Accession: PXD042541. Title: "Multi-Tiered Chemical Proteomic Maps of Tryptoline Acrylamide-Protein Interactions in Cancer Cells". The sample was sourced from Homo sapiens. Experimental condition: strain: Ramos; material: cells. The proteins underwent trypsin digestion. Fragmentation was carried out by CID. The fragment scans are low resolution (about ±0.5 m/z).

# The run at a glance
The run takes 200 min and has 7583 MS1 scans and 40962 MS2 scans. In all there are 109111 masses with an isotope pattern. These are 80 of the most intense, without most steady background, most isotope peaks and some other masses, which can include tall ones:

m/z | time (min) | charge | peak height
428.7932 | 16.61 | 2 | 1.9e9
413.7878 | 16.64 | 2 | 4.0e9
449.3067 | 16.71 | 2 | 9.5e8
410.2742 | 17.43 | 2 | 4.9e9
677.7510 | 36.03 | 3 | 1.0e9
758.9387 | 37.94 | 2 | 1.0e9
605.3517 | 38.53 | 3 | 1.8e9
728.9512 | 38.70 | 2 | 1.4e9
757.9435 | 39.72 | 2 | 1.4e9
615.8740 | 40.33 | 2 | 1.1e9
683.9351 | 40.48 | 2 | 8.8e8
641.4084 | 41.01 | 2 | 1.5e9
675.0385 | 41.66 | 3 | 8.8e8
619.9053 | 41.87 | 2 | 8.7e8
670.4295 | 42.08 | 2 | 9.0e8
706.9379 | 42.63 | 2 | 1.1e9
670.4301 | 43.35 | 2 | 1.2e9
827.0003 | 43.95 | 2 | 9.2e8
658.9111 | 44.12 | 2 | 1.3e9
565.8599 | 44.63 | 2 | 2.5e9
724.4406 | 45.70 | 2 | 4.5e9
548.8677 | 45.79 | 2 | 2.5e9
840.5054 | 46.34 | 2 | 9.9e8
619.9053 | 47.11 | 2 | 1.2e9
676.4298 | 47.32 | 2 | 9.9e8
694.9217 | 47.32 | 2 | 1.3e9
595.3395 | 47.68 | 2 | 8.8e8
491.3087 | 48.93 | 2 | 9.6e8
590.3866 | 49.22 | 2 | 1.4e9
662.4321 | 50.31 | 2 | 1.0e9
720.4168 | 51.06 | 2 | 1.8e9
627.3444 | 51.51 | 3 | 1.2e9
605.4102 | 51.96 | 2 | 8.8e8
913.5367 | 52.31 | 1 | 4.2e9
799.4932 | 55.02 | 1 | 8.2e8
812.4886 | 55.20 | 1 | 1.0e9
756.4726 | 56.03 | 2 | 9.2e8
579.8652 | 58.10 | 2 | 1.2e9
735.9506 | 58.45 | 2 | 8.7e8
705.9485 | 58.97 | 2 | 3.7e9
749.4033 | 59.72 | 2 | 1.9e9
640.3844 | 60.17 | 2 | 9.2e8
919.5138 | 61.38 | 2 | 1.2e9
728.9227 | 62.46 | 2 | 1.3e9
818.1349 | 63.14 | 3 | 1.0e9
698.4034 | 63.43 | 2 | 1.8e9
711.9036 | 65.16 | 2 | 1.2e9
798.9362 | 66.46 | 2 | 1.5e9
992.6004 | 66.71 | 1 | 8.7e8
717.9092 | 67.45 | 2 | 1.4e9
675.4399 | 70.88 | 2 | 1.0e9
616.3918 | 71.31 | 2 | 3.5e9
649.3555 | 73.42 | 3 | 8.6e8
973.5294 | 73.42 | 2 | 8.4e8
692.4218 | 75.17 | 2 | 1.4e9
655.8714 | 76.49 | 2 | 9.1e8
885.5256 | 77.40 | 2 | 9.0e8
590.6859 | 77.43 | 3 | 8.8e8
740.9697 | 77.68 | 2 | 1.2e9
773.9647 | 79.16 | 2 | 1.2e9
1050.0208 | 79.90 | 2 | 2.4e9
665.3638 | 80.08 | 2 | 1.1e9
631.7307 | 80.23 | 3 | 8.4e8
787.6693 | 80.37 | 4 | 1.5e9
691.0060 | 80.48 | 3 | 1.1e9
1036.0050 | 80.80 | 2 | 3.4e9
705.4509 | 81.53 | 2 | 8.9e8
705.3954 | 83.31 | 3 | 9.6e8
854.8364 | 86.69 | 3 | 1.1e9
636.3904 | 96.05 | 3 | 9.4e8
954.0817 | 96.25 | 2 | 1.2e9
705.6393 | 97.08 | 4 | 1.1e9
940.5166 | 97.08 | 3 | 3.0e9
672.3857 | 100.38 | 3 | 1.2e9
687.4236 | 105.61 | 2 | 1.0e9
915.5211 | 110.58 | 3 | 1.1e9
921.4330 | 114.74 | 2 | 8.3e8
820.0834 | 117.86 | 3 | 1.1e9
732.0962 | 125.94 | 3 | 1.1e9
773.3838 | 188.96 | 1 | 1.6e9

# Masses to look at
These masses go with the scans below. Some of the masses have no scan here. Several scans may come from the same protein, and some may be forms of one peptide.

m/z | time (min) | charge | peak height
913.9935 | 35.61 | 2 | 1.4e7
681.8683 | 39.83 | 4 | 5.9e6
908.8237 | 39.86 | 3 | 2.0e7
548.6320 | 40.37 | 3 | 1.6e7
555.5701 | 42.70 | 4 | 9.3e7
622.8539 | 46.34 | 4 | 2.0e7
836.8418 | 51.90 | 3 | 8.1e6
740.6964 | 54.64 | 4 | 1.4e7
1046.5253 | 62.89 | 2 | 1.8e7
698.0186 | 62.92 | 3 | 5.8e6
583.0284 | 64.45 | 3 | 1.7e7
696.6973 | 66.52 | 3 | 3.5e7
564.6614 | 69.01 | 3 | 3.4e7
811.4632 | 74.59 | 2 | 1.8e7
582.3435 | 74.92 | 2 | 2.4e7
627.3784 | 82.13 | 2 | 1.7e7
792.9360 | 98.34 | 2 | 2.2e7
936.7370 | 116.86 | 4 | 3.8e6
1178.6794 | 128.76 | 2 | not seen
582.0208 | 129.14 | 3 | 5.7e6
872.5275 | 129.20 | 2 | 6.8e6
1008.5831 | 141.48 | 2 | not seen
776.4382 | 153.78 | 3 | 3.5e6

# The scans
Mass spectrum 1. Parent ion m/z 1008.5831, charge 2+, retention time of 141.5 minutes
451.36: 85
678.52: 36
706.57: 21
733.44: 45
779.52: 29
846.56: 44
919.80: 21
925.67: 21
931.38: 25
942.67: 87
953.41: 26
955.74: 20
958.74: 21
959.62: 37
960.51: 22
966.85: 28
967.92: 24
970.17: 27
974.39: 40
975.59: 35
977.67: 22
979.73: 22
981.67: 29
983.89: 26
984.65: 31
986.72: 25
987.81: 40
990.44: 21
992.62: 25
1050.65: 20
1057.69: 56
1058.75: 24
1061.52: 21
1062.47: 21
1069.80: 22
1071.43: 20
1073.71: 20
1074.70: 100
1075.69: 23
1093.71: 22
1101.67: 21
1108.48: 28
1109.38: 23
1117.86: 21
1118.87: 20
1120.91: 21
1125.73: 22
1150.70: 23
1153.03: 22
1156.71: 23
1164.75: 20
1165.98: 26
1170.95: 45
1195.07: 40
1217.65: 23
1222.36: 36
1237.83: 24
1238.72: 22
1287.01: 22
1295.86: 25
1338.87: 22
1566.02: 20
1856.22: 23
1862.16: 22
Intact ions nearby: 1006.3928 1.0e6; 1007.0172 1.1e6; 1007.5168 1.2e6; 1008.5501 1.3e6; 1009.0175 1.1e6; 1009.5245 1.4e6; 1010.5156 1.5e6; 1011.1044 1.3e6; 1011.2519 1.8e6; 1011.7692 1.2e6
Ranked matches: {"[TMTpro]-GLEELIDYTGGLK[TMTpro]": "99%"}
Source protein: E3 ubiquitin-protein transferase RMND5A (RMND5A, Q9H871)
Peak assignments:
451.36  y_1
678.52  y_4
733.44  b_4
779.52  y_5
846.56  b_5
925.67  y_6-NH3
942.67  y_6
959.62  b_6
960.51  b_6 M+1
1057.69  y_7
1058.75  y_7 M+1
1074.70  b_7
1075.69  b_7 M+1
1170.95  y_8
1237.83  b_8
1238.72  b_8 M+1
1338.87  b_9
1566.02  b_12

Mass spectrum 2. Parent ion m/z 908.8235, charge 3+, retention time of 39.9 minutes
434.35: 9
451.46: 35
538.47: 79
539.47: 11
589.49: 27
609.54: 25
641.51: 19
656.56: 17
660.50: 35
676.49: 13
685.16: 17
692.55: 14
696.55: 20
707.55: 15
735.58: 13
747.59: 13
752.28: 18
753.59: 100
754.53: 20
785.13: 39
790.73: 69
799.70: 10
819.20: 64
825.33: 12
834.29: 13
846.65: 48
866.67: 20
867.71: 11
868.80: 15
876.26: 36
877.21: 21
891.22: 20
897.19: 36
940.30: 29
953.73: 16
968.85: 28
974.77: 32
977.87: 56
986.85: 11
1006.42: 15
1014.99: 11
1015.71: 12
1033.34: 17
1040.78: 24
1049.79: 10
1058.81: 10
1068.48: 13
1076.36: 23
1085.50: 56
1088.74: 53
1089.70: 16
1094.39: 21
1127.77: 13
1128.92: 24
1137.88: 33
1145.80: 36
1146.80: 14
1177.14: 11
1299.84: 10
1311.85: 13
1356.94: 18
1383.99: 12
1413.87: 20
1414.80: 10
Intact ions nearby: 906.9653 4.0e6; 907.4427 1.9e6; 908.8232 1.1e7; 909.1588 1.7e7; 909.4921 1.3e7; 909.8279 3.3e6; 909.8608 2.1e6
Ranked matches: {"[TMTpro]-NAVASVQNGPGGGPSSSSIGSASK[TMTpro]": "99%"}
Source protein: THO complex subunit 2 (THOC2, Q8NI27)
Peak assignments:
451.46  y_1
538.47  y_2
539.47  y_2 M+1
589.49  b_3
609.54  y_3
656.56  y_11 2+
660.50  b_4
685.16  y_12 2+
696.55  y_4
707.55  b_13 2+
735.58  y_5-H2O
747.59  b_5
753.59  y_5
754.53  y_5 M+1
790.73  y_15 2+
799.70  b_15 2+
819.20  y_16 2+
834.29  b_16-H2O 2+
846.65  b_6
866.67  y_6
867.71  y_6 M+1
876.26  y_17 2+
940.30  y_18 2+
953.73  y_7
974.77  b_7
977.87  b_19-H2O 2+
986.85  b_19 2+
1033.34  y_20 2+
1040.78  y_8
1049.79  b_21-H2O 2+
1058.81  b_21 2+
1088.74  b_8
1089.70  b_8 M+1
1094.39  b_22 2+
1127.77  y_9
1137.88  b_23 2+
1145.80  b_9
1146.80  b_9 M+1
1299.84  b_11
1311.85  y_11
1356.94  b_12
1413.87  b_13
1414.80  b_13 M+1

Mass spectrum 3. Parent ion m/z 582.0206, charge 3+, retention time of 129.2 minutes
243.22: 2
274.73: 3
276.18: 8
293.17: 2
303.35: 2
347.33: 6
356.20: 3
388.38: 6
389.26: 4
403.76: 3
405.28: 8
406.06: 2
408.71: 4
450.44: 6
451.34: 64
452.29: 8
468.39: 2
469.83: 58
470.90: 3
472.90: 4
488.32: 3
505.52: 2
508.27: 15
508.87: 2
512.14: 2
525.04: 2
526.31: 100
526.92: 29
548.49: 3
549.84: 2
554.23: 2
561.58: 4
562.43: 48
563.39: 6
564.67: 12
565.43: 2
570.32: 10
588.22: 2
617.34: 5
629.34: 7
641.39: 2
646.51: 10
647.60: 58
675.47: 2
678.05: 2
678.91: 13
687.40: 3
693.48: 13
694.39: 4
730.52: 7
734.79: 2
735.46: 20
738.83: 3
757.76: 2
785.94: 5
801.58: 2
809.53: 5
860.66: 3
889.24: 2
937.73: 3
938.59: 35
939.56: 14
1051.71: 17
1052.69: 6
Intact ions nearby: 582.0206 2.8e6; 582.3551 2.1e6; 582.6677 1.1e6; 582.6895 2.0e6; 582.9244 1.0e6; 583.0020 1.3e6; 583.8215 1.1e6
Ranked matches: {"[TMTpro]-EVLYELIEK[TMTpro]": "99%"}
Source protein: Tafazzin (TAFAZZIN, Q16635)
Peak assignments:
347.33  y_3 2+
403.76  y_4 2+
405.28  b_4 2+
451.34  y_1
452.29  y_1 M+1
469.83  b_5 2+
526.31  b_6 2+
549.84  y_6 2+
562.43  y_2-H2O
646.51  b_3
647.60  b_8 2+
693.48  y_3
694.39  y_3 M+1
809.53  b_4
938.59  b_5
939.56  b_5 M+1
1051.71  b_6
1052.69  b_6 M+1

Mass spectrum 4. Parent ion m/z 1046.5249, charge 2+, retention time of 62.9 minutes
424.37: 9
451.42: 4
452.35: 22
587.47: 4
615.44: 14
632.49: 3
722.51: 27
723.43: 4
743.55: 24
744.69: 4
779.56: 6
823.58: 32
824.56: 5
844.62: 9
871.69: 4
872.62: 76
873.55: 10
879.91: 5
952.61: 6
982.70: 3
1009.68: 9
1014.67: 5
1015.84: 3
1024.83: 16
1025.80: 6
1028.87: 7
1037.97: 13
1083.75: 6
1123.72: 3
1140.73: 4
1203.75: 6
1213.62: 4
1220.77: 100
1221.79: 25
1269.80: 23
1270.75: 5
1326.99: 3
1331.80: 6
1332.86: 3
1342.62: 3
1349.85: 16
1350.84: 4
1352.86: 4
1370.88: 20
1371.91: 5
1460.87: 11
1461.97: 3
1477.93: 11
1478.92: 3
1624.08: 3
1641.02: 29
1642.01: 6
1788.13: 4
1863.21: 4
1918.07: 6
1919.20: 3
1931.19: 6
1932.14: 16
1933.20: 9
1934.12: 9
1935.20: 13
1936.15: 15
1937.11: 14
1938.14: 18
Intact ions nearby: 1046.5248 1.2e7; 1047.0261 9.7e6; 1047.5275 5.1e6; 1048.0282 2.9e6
Ranked matches: {"[TMTpro]-FYQEPNGETPSSLYR": "99%"}
Source protein: THO complex subunit 2 (THOC2, Q8NI27)
Peak assignments:
424.37  a_1
451.42  y_3
452.35  b_1
587.47  a_2
615.44  b_2
722.51  y_6
723.43  y_6 M+1
743.55  b_3
744.69  b_3 M+1
823.58  y_7
824.56  y_7 M+1
844.62  a_4
872.62  b_4
873.55  b_4 M+1
1009.68  y_9
1037.97  precursor-H2O 2+
1083.75  b_6
1140.73  b_7
1203.75  y_11-NH3
1220.77  y_11
1221.79  y_11 M+1
1269.80  b_8
1270.75  b_8 M+1
1331.80  y_12-H2O
1349.85  y_12
1350.84  y_12 M+1
1352.86  b_9-H2O
1370.88  b_9
1371.91  b_9 M+1
1460.87  y_13-NH3
1461.97  y_13-NH3 M+1
1477.93  y_13
1478.92  y_13 M+1
1641.02  y_14
1918.07  b_14
1919.20  b_14 M+1

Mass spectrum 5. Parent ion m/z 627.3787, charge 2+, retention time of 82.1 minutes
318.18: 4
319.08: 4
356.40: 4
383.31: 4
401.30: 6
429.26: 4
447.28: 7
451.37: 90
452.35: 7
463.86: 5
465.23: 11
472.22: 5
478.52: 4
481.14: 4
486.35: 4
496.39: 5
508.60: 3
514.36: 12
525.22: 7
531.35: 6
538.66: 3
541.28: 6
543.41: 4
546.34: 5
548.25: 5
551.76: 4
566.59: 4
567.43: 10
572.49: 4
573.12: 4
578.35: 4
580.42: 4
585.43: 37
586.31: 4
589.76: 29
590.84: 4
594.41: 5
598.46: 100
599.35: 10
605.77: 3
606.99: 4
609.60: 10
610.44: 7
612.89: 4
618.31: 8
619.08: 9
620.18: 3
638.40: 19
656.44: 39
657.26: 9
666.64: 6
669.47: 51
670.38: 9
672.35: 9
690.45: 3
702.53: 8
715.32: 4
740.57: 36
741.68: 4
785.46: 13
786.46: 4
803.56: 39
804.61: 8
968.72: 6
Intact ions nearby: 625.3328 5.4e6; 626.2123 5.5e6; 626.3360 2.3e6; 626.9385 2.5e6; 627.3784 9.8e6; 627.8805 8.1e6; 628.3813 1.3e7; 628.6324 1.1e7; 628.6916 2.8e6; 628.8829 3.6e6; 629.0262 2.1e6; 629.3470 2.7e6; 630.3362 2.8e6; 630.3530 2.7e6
Ranked matches: no reliable match

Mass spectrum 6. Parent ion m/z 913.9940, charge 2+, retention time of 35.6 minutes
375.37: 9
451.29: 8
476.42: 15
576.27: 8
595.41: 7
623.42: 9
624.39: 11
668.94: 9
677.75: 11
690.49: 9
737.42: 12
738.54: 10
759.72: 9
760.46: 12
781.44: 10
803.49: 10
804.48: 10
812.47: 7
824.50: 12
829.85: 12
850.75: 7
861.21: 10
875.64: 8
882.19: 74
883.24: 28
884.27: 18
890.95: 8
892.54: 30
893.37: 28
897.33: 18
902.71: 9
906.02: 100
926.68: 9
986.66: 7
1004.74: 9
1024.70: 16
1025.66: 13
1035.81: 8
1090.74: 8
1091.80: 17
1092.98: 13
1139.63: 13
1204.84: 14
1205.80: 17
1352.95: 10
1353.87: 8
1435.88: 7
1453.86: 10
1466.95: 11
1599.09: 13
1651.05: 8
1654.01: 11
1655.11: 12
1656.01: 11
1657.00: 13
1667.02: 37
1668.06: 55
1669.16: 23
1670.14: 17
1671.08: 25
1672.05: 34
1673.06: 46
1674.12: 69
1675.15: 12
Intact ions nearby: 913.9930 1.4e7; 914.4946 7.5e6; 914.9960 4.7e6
Ranked matches: {"[TMTpro]-GNFNSTVNNTVTVR": "90%"}
Source protein: Dedicator of cytokinesis protein 10 (DOCK10, Q96BY6)
Peak assignments:
375.37  y_3
476.42  b_2
595.41  a_3
623.42  b_3
737.42  b_4
803.49  y_7
824.50  b_5
902.71  y_8
986.66  y_9-NH3
1024.70  b_7
1025.66  b_7 M+1
1090.74  y_10
1204.84  y_11
1435.88  b_11-NH3

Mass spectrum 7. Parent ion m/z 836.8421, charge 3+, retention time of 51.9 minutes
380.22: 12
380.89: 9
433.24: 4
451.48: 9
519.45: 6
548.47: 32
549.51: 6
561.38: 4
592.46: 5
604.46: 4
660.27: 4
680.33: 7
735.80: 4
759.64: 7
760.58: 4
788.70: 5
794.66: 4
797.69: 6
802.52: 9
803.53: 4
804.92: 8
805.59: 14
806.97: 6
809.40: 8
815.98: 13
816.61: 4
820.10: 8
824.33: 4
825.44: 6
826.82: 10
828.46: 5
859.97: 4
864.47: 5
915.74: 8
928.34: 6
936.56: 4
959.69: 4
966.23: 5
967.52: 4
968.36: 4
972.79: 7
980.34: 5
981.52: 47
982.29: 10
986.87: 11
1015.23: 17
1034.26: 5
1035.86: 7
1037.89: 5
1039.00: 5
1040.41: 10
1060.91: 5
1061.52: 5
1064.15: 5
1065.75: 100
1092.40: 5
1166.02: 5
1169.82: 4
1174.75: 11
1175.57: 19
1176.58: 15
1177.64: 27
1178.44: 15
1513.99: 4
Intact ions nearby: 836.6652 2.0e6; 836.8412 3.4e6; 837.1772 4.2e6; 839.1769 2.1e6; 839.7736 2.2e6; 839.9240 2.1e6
Ranked matches: {"[TMTpro]-QQQILEEQGLGK[TMTpro]PK[TMTpro]": "99%"}
Source protein: Calmodulin-regulated spectrin-associated protein 1 (CAMSAP1, Q5T5Y3)
Peak assignments:
433.24  b_1
451.48  y_1
519.45  y_4 2+
548.47  y_2
549.51  y_2 M+1
561.38  b_2
604.46  y_6 2+
797.69  y_9 2+
802.52  b_4
803.53  b_4 M+1
915.74  b_5
981.52  b_12 2+
1037.89  y_4

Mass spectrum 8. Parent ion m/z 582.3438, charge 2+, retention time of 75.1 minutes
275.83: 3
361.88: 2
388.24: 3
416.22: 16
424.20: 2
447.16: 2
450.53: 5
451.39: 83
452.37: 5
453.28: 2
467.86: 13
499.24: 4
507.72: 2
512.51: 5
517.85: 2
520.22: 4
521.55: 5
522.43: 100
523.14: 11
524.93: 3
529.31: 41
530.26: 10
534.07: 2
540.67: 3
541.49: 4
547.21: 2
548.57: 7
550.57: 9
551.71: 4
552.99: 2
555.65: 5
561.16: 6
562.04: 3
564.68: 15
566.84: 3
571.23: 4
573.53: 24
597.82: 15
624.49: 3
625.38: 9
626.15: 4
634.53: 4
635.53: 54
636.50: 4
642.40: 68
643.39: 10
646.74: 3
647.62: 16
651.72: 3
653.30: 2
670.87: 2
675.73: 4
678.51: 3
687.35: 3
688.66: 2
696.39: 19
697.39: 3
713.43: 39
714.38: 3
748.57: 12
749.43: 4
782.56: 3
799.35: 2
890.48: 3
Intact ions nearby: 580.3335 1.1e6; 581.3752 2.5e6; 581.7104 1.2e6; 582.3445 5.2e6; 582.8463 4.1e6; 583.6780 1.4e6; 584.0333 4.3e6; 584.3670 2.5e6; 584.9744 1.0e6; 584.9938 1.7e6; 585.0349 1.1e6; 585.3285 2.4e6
Ranked matches: {"DNWLLAK[TMTpro]": "99%"}
Source protein: THO complex subunit 2 (THOC2, Q8NI27)
Peak assignments:
388.24  a_3
416.22  b_3
451.39  y_1
452.37  y_1 M+1
467.86  y_5 2+
522.43  y_2
529.31  b_4
530.26  b_4 M+1
573.53  precursor-H2O 2+
625.38  b_5-NH3
635.53  y_3
636.50  y_3 M+1
642.40  b_5
643.39  b_5 M+1
696.39  b_6-NH3
697.39  b_6-NH3 M+1
713.43  b_6
714.38  b_6 M+1
748.57  y_4
749.43  y_4 M+1

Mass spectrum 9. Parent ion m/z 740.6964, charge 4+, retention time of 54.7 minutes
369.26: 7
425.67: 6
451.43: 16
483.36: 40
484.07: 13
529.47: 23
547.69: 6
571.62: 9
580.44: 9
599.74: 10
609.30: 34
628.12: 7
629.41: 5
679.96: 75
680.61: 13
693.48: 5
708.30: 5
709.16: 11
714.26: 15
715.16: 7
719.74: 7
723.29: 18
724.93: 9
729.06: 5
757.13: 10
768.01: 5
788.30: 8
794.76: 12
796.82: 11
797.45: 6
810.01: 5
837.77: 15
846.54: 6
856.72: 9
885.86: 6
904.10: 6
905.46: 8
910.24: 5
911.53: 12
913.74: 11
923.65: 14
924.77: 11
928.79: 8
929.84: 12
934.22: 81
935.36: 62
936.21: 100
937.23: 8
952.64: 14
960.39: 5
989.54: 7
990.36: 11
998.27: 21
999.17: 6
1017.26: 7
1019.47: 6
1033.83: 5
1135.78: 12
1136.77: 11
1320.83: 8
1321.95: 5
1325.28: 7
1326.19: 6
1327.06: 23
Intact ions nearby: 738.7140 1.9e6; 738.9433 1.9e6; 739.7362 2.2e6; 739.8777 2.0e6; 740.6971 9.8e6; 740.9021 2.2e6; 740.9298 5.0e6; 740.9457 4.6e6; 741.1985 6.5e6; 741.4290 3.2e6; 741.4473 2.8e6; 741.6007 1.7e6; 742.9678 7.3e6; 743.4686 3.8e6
Ranked matches: {"[TMTpro]-K[TMTpro]IDQEGK[TMTpro]IPDETLEK[TMTpro]": "99%"}
Source protein: Complex I assembly factor ACAD9, mitochondrial (ACAD9, Q9H845)
Peak assignments:
451.43  y_1
483.36  b_3 2+
547.69  b_4 2+
571.62  b_7 3+
580.44  y_2
609.30  b_8 3+
679.96  b_10 3+
693.48  y_3
794.76  y_4
856.72  b_7 2+
923.65  y_5
934.22  y_11 2+
952.64  b_9-H2O 2+
998.27  y_12 2+
1019.47  b_10 2+
1135.78  y_7
1136.77  y_7 M+1

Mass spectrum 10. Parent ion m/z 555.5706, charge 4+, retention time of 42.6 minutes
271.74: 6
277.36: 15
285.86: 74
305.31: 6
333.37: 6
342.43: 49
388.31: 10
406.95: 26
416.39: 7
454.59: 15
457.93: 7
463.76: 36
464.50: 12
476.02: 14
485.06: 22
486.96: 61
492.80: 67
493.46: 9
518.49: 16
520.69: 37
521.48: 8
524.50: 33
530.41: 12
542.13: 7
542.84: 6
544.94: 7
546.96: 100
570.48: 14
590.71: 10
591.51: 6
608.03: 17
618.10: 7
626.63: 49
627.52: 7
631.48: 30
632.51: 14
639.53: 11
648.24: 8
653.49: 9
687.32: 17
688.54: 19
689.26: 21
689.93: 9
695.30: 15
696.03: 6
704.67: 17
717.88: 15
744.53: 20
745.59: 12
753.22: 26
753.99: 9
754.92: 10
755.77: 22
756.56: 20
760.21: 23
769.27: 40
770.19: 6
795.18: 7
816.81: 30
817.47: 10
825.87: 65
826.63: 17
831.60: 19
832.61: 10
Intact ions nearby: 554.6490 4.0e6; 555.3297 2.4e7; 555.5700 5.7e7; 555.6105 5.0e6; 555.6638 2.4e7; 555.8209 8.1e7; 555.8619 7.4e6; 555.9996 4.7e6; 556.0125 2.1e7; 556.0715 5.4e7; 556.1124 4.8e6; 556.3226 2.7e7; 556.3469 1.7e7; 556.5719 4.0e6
Ranked matches: unidentified

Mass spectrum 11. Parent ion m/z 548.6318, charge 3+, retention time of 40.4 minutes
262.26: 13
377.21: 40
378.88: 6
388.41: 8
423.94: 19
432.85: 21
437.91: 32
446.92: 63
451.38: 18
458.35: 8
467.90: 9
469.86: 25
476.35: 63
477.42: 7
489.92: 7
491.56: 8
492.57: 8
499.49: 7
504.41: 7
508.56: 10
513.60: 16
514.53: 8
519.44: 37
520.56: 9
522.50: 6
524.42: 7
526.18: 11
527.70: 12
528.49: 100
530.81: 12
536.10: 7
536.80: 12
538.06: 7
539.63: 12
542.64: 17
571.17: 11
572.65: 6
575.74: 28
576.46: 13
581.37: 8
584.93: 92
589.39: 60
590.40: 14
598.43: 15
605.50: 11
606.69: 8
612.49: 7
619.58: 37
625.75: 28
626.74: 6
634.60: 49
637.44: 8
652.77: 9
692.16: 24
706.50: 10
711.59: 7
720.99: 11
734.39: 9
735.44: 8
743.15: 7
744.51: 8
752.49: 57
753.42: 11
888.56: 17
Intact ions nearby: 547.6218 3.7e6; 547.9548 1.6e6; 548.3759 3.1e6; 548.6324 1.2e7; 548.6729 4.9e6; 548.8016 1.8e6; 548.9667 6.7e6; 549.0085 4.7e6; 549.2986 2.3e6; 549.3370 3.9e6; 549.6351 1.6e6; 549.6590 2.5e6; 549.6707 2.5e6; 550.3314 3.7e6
Ranked matches: {"K[TMTpro]GDTWYLVDSR": "95%"}
Source protein: Ubiquitin carboxyl-terminal hydrolase 15 (USP15, Q9Y4E8)
Peak assignments:
262.26  y_2
377.21  y_3
437.91  b_5-H2O 2+
446.92  b_5 2+
458.35  y_4-H2O
469.86  y_7 2+
476.35  y_4
477.42  y_4 M+1
519.44  b_6-H2O 2+
528.49  b_6 2+
584.93  b_7 2+
589.39  y_5
590.40  y_5 M+1
605.50  b_3
634.60  b_8 2+
692.16  b_9 2+
706.50  b_4
752.49  y_6
753.42  y_6 M+1

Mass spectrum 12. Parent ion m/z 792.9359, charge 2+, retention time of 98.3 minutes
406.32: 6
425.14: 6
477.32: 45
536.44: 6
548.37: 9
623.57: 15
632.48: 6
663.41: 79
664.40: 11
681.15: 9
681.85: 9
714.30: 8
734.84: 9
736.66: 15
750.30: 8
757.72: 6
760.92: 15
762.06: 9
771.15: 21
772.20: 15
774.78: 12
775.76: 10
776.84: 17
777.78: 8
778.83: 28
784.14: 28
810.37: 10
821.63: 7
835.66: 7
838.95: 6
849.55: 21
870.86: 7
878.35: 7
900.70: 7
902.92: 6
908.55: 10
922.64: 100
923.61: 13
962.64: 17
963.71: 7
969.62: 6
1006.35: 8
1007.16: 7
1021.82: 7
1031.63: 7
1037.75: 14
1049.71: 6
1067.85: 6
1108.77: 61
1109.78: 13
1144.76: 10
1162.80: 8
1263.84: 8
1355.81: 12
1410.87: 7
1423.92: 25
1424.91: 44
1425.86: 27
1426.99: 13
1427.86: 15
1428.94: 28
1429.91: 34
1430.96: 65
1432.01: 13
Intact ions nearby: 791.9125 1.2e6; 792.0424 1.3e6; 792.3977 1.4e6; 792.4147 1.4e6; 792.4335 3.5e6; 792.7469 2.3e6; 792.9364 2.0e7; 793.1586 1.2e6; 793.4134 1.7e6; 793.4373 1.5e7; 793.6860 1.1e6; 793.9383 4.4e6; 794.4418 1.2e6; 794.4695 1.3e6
Ranked matches: {"[TMTpro]-GDADSVLSLTFR": "99%"}
Source protein: Suppressor of tumorigenicity 14 protein (ST14, Q9Y5Y6)
Peak assignments:
406.32  y_3-NH3
477.32  b_2
536.44  y_4
548.37  b_3
623.57  y_5
663.41  b_4
664.40  b_4 M+1
736.66  y_6
750.30  b_5
784.14  precursor-H2O 2+
821.63  a_6
835.66  y_7
849.55  b_6
922.64  y_8
923.61  y_8 M+1
962.64  b_7
963.71  b_7 M+1
1031.63  b_8-H2O
1037.75  y_9
1049.71  b_8
1108.77  y_10
1109.78  y_10 M+1
1144.76  b_9-H2O
1162.80  b_9
1263.84  b_10
1410.87  b_11

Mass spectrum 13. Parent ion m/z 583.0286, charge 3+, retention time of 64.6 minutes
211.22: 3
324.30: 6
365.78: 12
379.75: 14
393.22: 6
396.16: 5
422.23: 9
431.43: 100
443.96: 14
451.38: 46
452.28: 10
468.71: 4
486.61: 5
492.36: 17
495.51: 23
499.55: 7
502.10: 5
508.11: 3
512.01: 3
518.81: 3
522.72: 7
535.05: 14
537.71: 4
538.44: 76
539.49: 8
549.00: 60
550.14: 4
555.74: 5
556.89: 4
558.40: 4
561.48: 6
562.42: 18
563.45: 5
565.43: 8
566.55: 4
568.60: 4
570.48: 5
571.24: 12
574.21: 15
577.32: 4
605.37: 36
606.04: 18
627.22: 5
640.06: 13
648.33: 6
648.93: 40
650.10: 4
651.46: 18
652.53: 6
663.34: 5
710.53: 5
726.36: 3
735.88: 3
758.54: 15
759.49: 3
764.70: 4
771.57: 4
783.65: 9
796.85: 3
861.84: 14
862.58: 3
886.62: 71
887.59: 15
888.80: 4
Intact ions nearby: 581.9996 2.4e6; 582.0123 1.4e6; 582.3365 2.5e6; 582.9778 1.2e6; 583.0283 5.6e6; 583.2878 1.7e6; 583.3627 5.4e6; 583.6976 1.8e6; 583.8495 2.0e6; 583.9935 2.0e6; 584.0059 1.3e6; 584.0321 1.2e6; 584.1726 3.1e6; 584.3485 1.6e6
Ranked matches: {"[TMTpro]-QEPVQPLLSK[TMTpro]": "99%"}
Source protein: Protein FAM110A (FAM110A, Q9BQ89)
Peak assignments:
431.43  y_5 2+
443.96  b_5 2+
451.38  y_1
452.28  y_1 M+1
492.36  b_6 2+
495.51  y_6 2+
538.44  y_2
539.49  y_2 M+1
549.00  b_7 2+
562.42  b_2
563.45  b_2 M+1
605.37  b_8 2+
640.06  b_9-H2O 2+
648.93  b_9 2+
651.46  y_3
652.53  y_3 M+1
758.54  b_4
759.49  b_4 M+1
764.70  y_4
886.62  b_5
887.59  b_5 M+1

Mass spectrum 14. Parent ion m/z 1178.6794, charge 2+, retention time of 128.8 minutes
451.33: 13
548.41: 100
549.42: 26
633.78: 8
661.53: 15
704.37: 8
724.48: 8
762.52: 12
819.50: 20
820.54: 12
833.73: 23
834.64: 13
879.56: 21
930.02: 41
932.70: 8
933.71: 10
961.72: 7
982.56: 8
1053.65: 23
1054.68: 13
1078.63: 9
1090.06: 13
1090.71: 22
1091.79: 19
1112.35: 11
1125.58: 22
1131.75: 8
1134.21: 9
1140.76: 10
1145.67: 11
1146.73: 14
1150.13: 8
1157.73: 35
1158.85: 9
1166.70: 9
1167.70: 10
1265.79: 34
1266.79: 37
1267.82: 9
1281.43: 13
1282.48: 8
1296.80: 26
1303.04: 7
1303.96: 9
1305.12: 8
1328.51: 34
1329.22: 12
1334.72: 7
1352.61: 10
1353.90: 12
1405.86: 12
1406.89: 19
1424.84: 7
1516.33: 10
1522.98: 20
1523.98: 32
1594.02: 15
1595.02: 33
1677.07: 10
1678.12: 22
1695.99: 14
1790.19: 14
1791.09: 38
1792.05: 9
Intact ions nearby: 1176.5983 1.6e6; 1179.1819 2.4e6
Ranked matches: {"[TMTpro]-AQAEDYALVSAVATLPK[TMTpro] selected as M+1": "99%"}
Source protein: Methionine--tRNA ligase, mitochondrial (MARS2, Q96GW9)
Peak assignments:
451.33  y_1
548.41  y_2
549.42  y_2 M+1
661.53  y_3
704.37  b_4
762.52  y_4
819.50  b_5
820.54  b_5 M+1
833.73  y_5
834.64  y_5 M+1
932.70  y_6
982.56  b_6
1053.65  b_7
1054.68  b_7 M+1
1090.71  y_8
1091.79  y_8 M+1
1166.70  b_8
1265.79  b_9
1303.04  y_10
1334.72  b_10-H2O
1405.86  b_11-H2O
1406.89  b_11-NH3
1522.98  b_12
1594.02  b_13
1677.07  b_14-H2O
1678.12  b_14-NH3
1790.19  b_15-H2O
1791.09  b_15-NH3
1792.05  b_15-NH3 M+1

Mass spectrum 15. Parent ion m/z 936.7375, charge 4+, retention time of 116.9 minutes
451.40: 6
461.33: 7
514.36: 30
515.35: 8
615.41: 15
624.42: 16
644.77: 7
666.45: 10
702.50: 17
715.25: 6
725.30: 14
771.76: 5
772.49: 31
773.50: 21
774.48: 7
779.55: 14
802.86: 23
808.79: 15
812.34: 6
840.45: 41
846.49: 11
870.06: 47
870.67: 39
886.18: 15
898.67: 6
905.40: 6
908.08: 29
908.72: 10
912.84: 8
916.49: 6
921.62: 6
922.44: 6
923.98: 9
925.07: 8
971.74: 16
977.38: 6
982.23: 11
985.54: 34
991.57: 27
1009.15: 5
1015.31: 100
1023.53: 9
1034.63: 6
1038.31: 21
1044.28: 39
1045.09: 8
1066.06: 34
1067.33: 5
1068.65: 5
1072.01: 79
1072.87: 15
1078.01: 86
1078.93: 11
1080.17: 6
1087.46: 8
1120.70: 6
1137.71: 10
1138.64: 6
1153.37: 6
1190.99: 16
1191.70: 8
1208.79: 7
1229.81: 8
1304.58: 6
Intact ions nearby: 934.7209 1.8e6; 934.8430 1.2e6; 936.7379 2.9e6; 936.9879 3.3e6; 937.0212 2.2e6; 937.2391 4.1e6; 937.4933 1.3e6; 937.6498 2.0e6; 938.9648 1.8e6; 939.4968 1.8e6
Ranked matches: {"[TMTpro]-EHEK[TMTpro]DPEMLVDLQYSLANSYASTPELR": "99%"}
Source protein: Dedicator of cytokinesis protein 10 (DOCK10, Q96BY6)
Peak assignments:
514.36  y_4
515.35  y_4 M+1
615.41  y_5
624.42  b_5 2+
702.50  y_6
725.30  b_13 3+
779.55  b_14 3+
808.79  b_15 3+
846.49  b_16 3+
870.06  b_17 3+
908.08  b_18 3+
991.57  b_20 3+
1015.31  b_21 3+
1023.53  y_9
1044.28  b_22 3+
1078.01  b_23 3+ or b_13-H2O 2+
1087.46  b_13 2+
1137.71  y_10
1138.64  y_10 M+1
1190.99  b_26 3+
1208.79  y_11
1229.81  b_5-H2O

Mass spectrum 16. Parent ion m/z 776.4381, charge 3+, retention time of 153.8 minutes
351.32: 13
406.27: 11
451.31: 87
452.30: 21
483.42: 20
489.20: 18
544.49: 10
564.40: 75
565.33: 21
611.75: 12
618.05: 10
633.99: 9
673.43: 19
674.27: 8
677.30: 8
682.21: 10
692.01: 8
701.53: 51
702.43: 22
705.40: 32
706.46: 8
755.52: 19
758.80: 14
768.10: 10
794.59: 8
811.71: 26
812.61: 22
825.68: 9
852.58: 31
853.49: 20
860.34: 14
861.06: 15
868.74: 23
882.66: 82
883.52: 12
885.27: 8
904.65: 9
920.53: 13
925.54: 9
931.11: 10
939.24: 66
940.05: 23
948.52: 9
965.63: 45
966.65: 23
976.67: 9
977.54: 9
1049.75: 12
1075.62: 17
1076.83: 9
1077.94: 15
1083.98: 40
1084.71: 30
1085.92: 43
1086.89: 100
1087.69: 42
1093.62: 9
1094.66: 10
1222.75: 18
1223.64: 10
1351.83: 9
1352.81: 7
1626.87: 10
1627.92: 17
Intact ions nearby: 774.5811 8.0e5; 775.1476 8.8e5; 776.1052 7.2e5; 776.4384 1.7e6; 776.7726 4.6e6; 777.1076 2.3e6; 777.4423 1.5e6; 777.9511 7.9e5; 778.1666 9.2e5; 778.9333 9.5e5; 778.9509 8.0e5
Ranked matches: {"[TMTpro]-ALTDFIQEEFQHLK[TMTpro]": "99%"}
Source protein: Tafazzin (TAFAZZIN, Q16635)
Peak assignments:
351.32  y_3 2+
451.31  y_1
452.30  y_1 M+1
483.42  b_6 2+
564.40  y_2
565.33  y_2 M+1
611.75  b_8 2+
618.05  y_7 2+
682.21  y_8 2+
701.53  y_3
702.43  y_3 M+1
705.40  b_4
706.46  b_4 M+1
852.58  b_5
853.49  b_5 M+1
882.66  b_12 2+
939.24  b_13 2+
965.63  b_6
966.65  b_6 M+1
976.67  y_5 or y_13 2+
1075.62  b_7-H2O
1093.62  b_7
1222.75  b_8
1223.64  b_8 M+1
1351.83  b_9
1352.81  b_9 M+1
1626.87  b_11

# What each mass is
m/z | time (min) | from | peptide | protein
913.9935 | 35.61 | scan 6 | [TMTpro]-GNFNSTVNNTVTVR | DOCK10
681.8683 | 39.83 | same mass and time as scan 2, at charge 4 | [TMTpro]-NAVASVQNGPGGGPSSSSIGSASK[TMTpro] | THOC2
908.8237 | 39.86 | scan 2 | [TMTpro]-NAVASVQNGPGGGPSSSSIGSASK[TMTpro] | THOC2
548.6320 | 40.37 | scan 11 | K[TMTpro]GDTWYLVDSR | USP15
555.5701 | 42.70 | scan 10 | unknown | -
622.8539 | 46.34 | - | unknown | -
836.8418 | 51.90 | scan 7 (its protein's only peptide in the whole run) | [TMTpro]-QQQILEEQGLGK[TMTpro]PK[TMTpro] | CAMSAP1 (rests on one peptide)
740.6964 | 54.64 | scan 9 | [TMTpro]-K[TMTpro]IDQEGK[TMTpro]IPDETLEK[TMTpro] | ACAD9
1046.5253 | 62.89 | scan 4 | [TMTpro]-FYQEPNGETPSSLYR | THOC2
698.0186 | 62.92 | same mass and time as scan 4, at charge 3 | [TMTpro]-FYQEPNGETPSSLYR | THOC2
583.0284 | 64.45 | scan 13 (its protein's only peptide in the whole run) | [TMTpro]-QEPVQPLLSK[TMTpro] | FAM110A (rests on one peptide)
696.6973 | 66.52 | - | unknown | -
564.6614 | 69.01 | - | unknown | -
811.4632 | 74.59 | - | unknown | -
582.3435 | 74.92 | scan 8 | DNWLLAK[TMTpro] | THOC2
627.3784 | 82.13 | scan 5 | unknown | -
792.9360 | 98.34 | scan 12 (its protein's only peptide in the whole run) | [TMTpro]-GDADSVLSLTFR | ST14 (rests on one peptide)
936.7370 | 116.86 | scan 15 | [TMTpro]-EHEK[TMTpro]DPEMLVDLQYSLANSYASTPELR | DOCK10
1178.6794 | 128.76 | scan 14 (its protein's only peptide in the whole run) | [TMTpro]-AQAEDYALVSAVATLPK[TMTpro] selected as M+1 | MARS2 (rests on one peptide)
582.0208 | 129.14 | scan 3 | [TMTpro]-EVLYELIEK[TMTpro] | TAFAZZIN
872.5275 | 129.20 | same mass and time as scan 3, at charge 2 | [TMTpro]-EVLYELIEK[TMTpro] | TAFAZZIN
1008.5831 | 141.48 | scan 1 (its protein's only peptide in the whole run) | [TMTpro]-GLEELIDYTGGLK[TMTpro] | RMND5A (rests on one peptide)
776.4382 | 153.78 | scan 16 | [TMTpro]-ALTDFIQEEFQHLK[TMTpro] | TAFAZZIN

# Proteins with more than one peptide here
- Scans 2, 4 and 8: 3 peptides of THO complex subunit 2 (THOC2, Q8NI27). These scans cover residues 254-268, 961-967 and 1195-1218 of its 1593 residues.
- Scans 3 and 16: 2 peptides of Tafazzin (TAFAZZIN, Q16635). These scans cover residues 48-56 and 235-248 of its 262 residues.
- Scans 6 and 15: 2 peptides of Dedicator of cytokinesis protein 10 (DOCK10, Q96BY6). These scans cover residues 191-204 and 1673-1699 of its 2186 residues.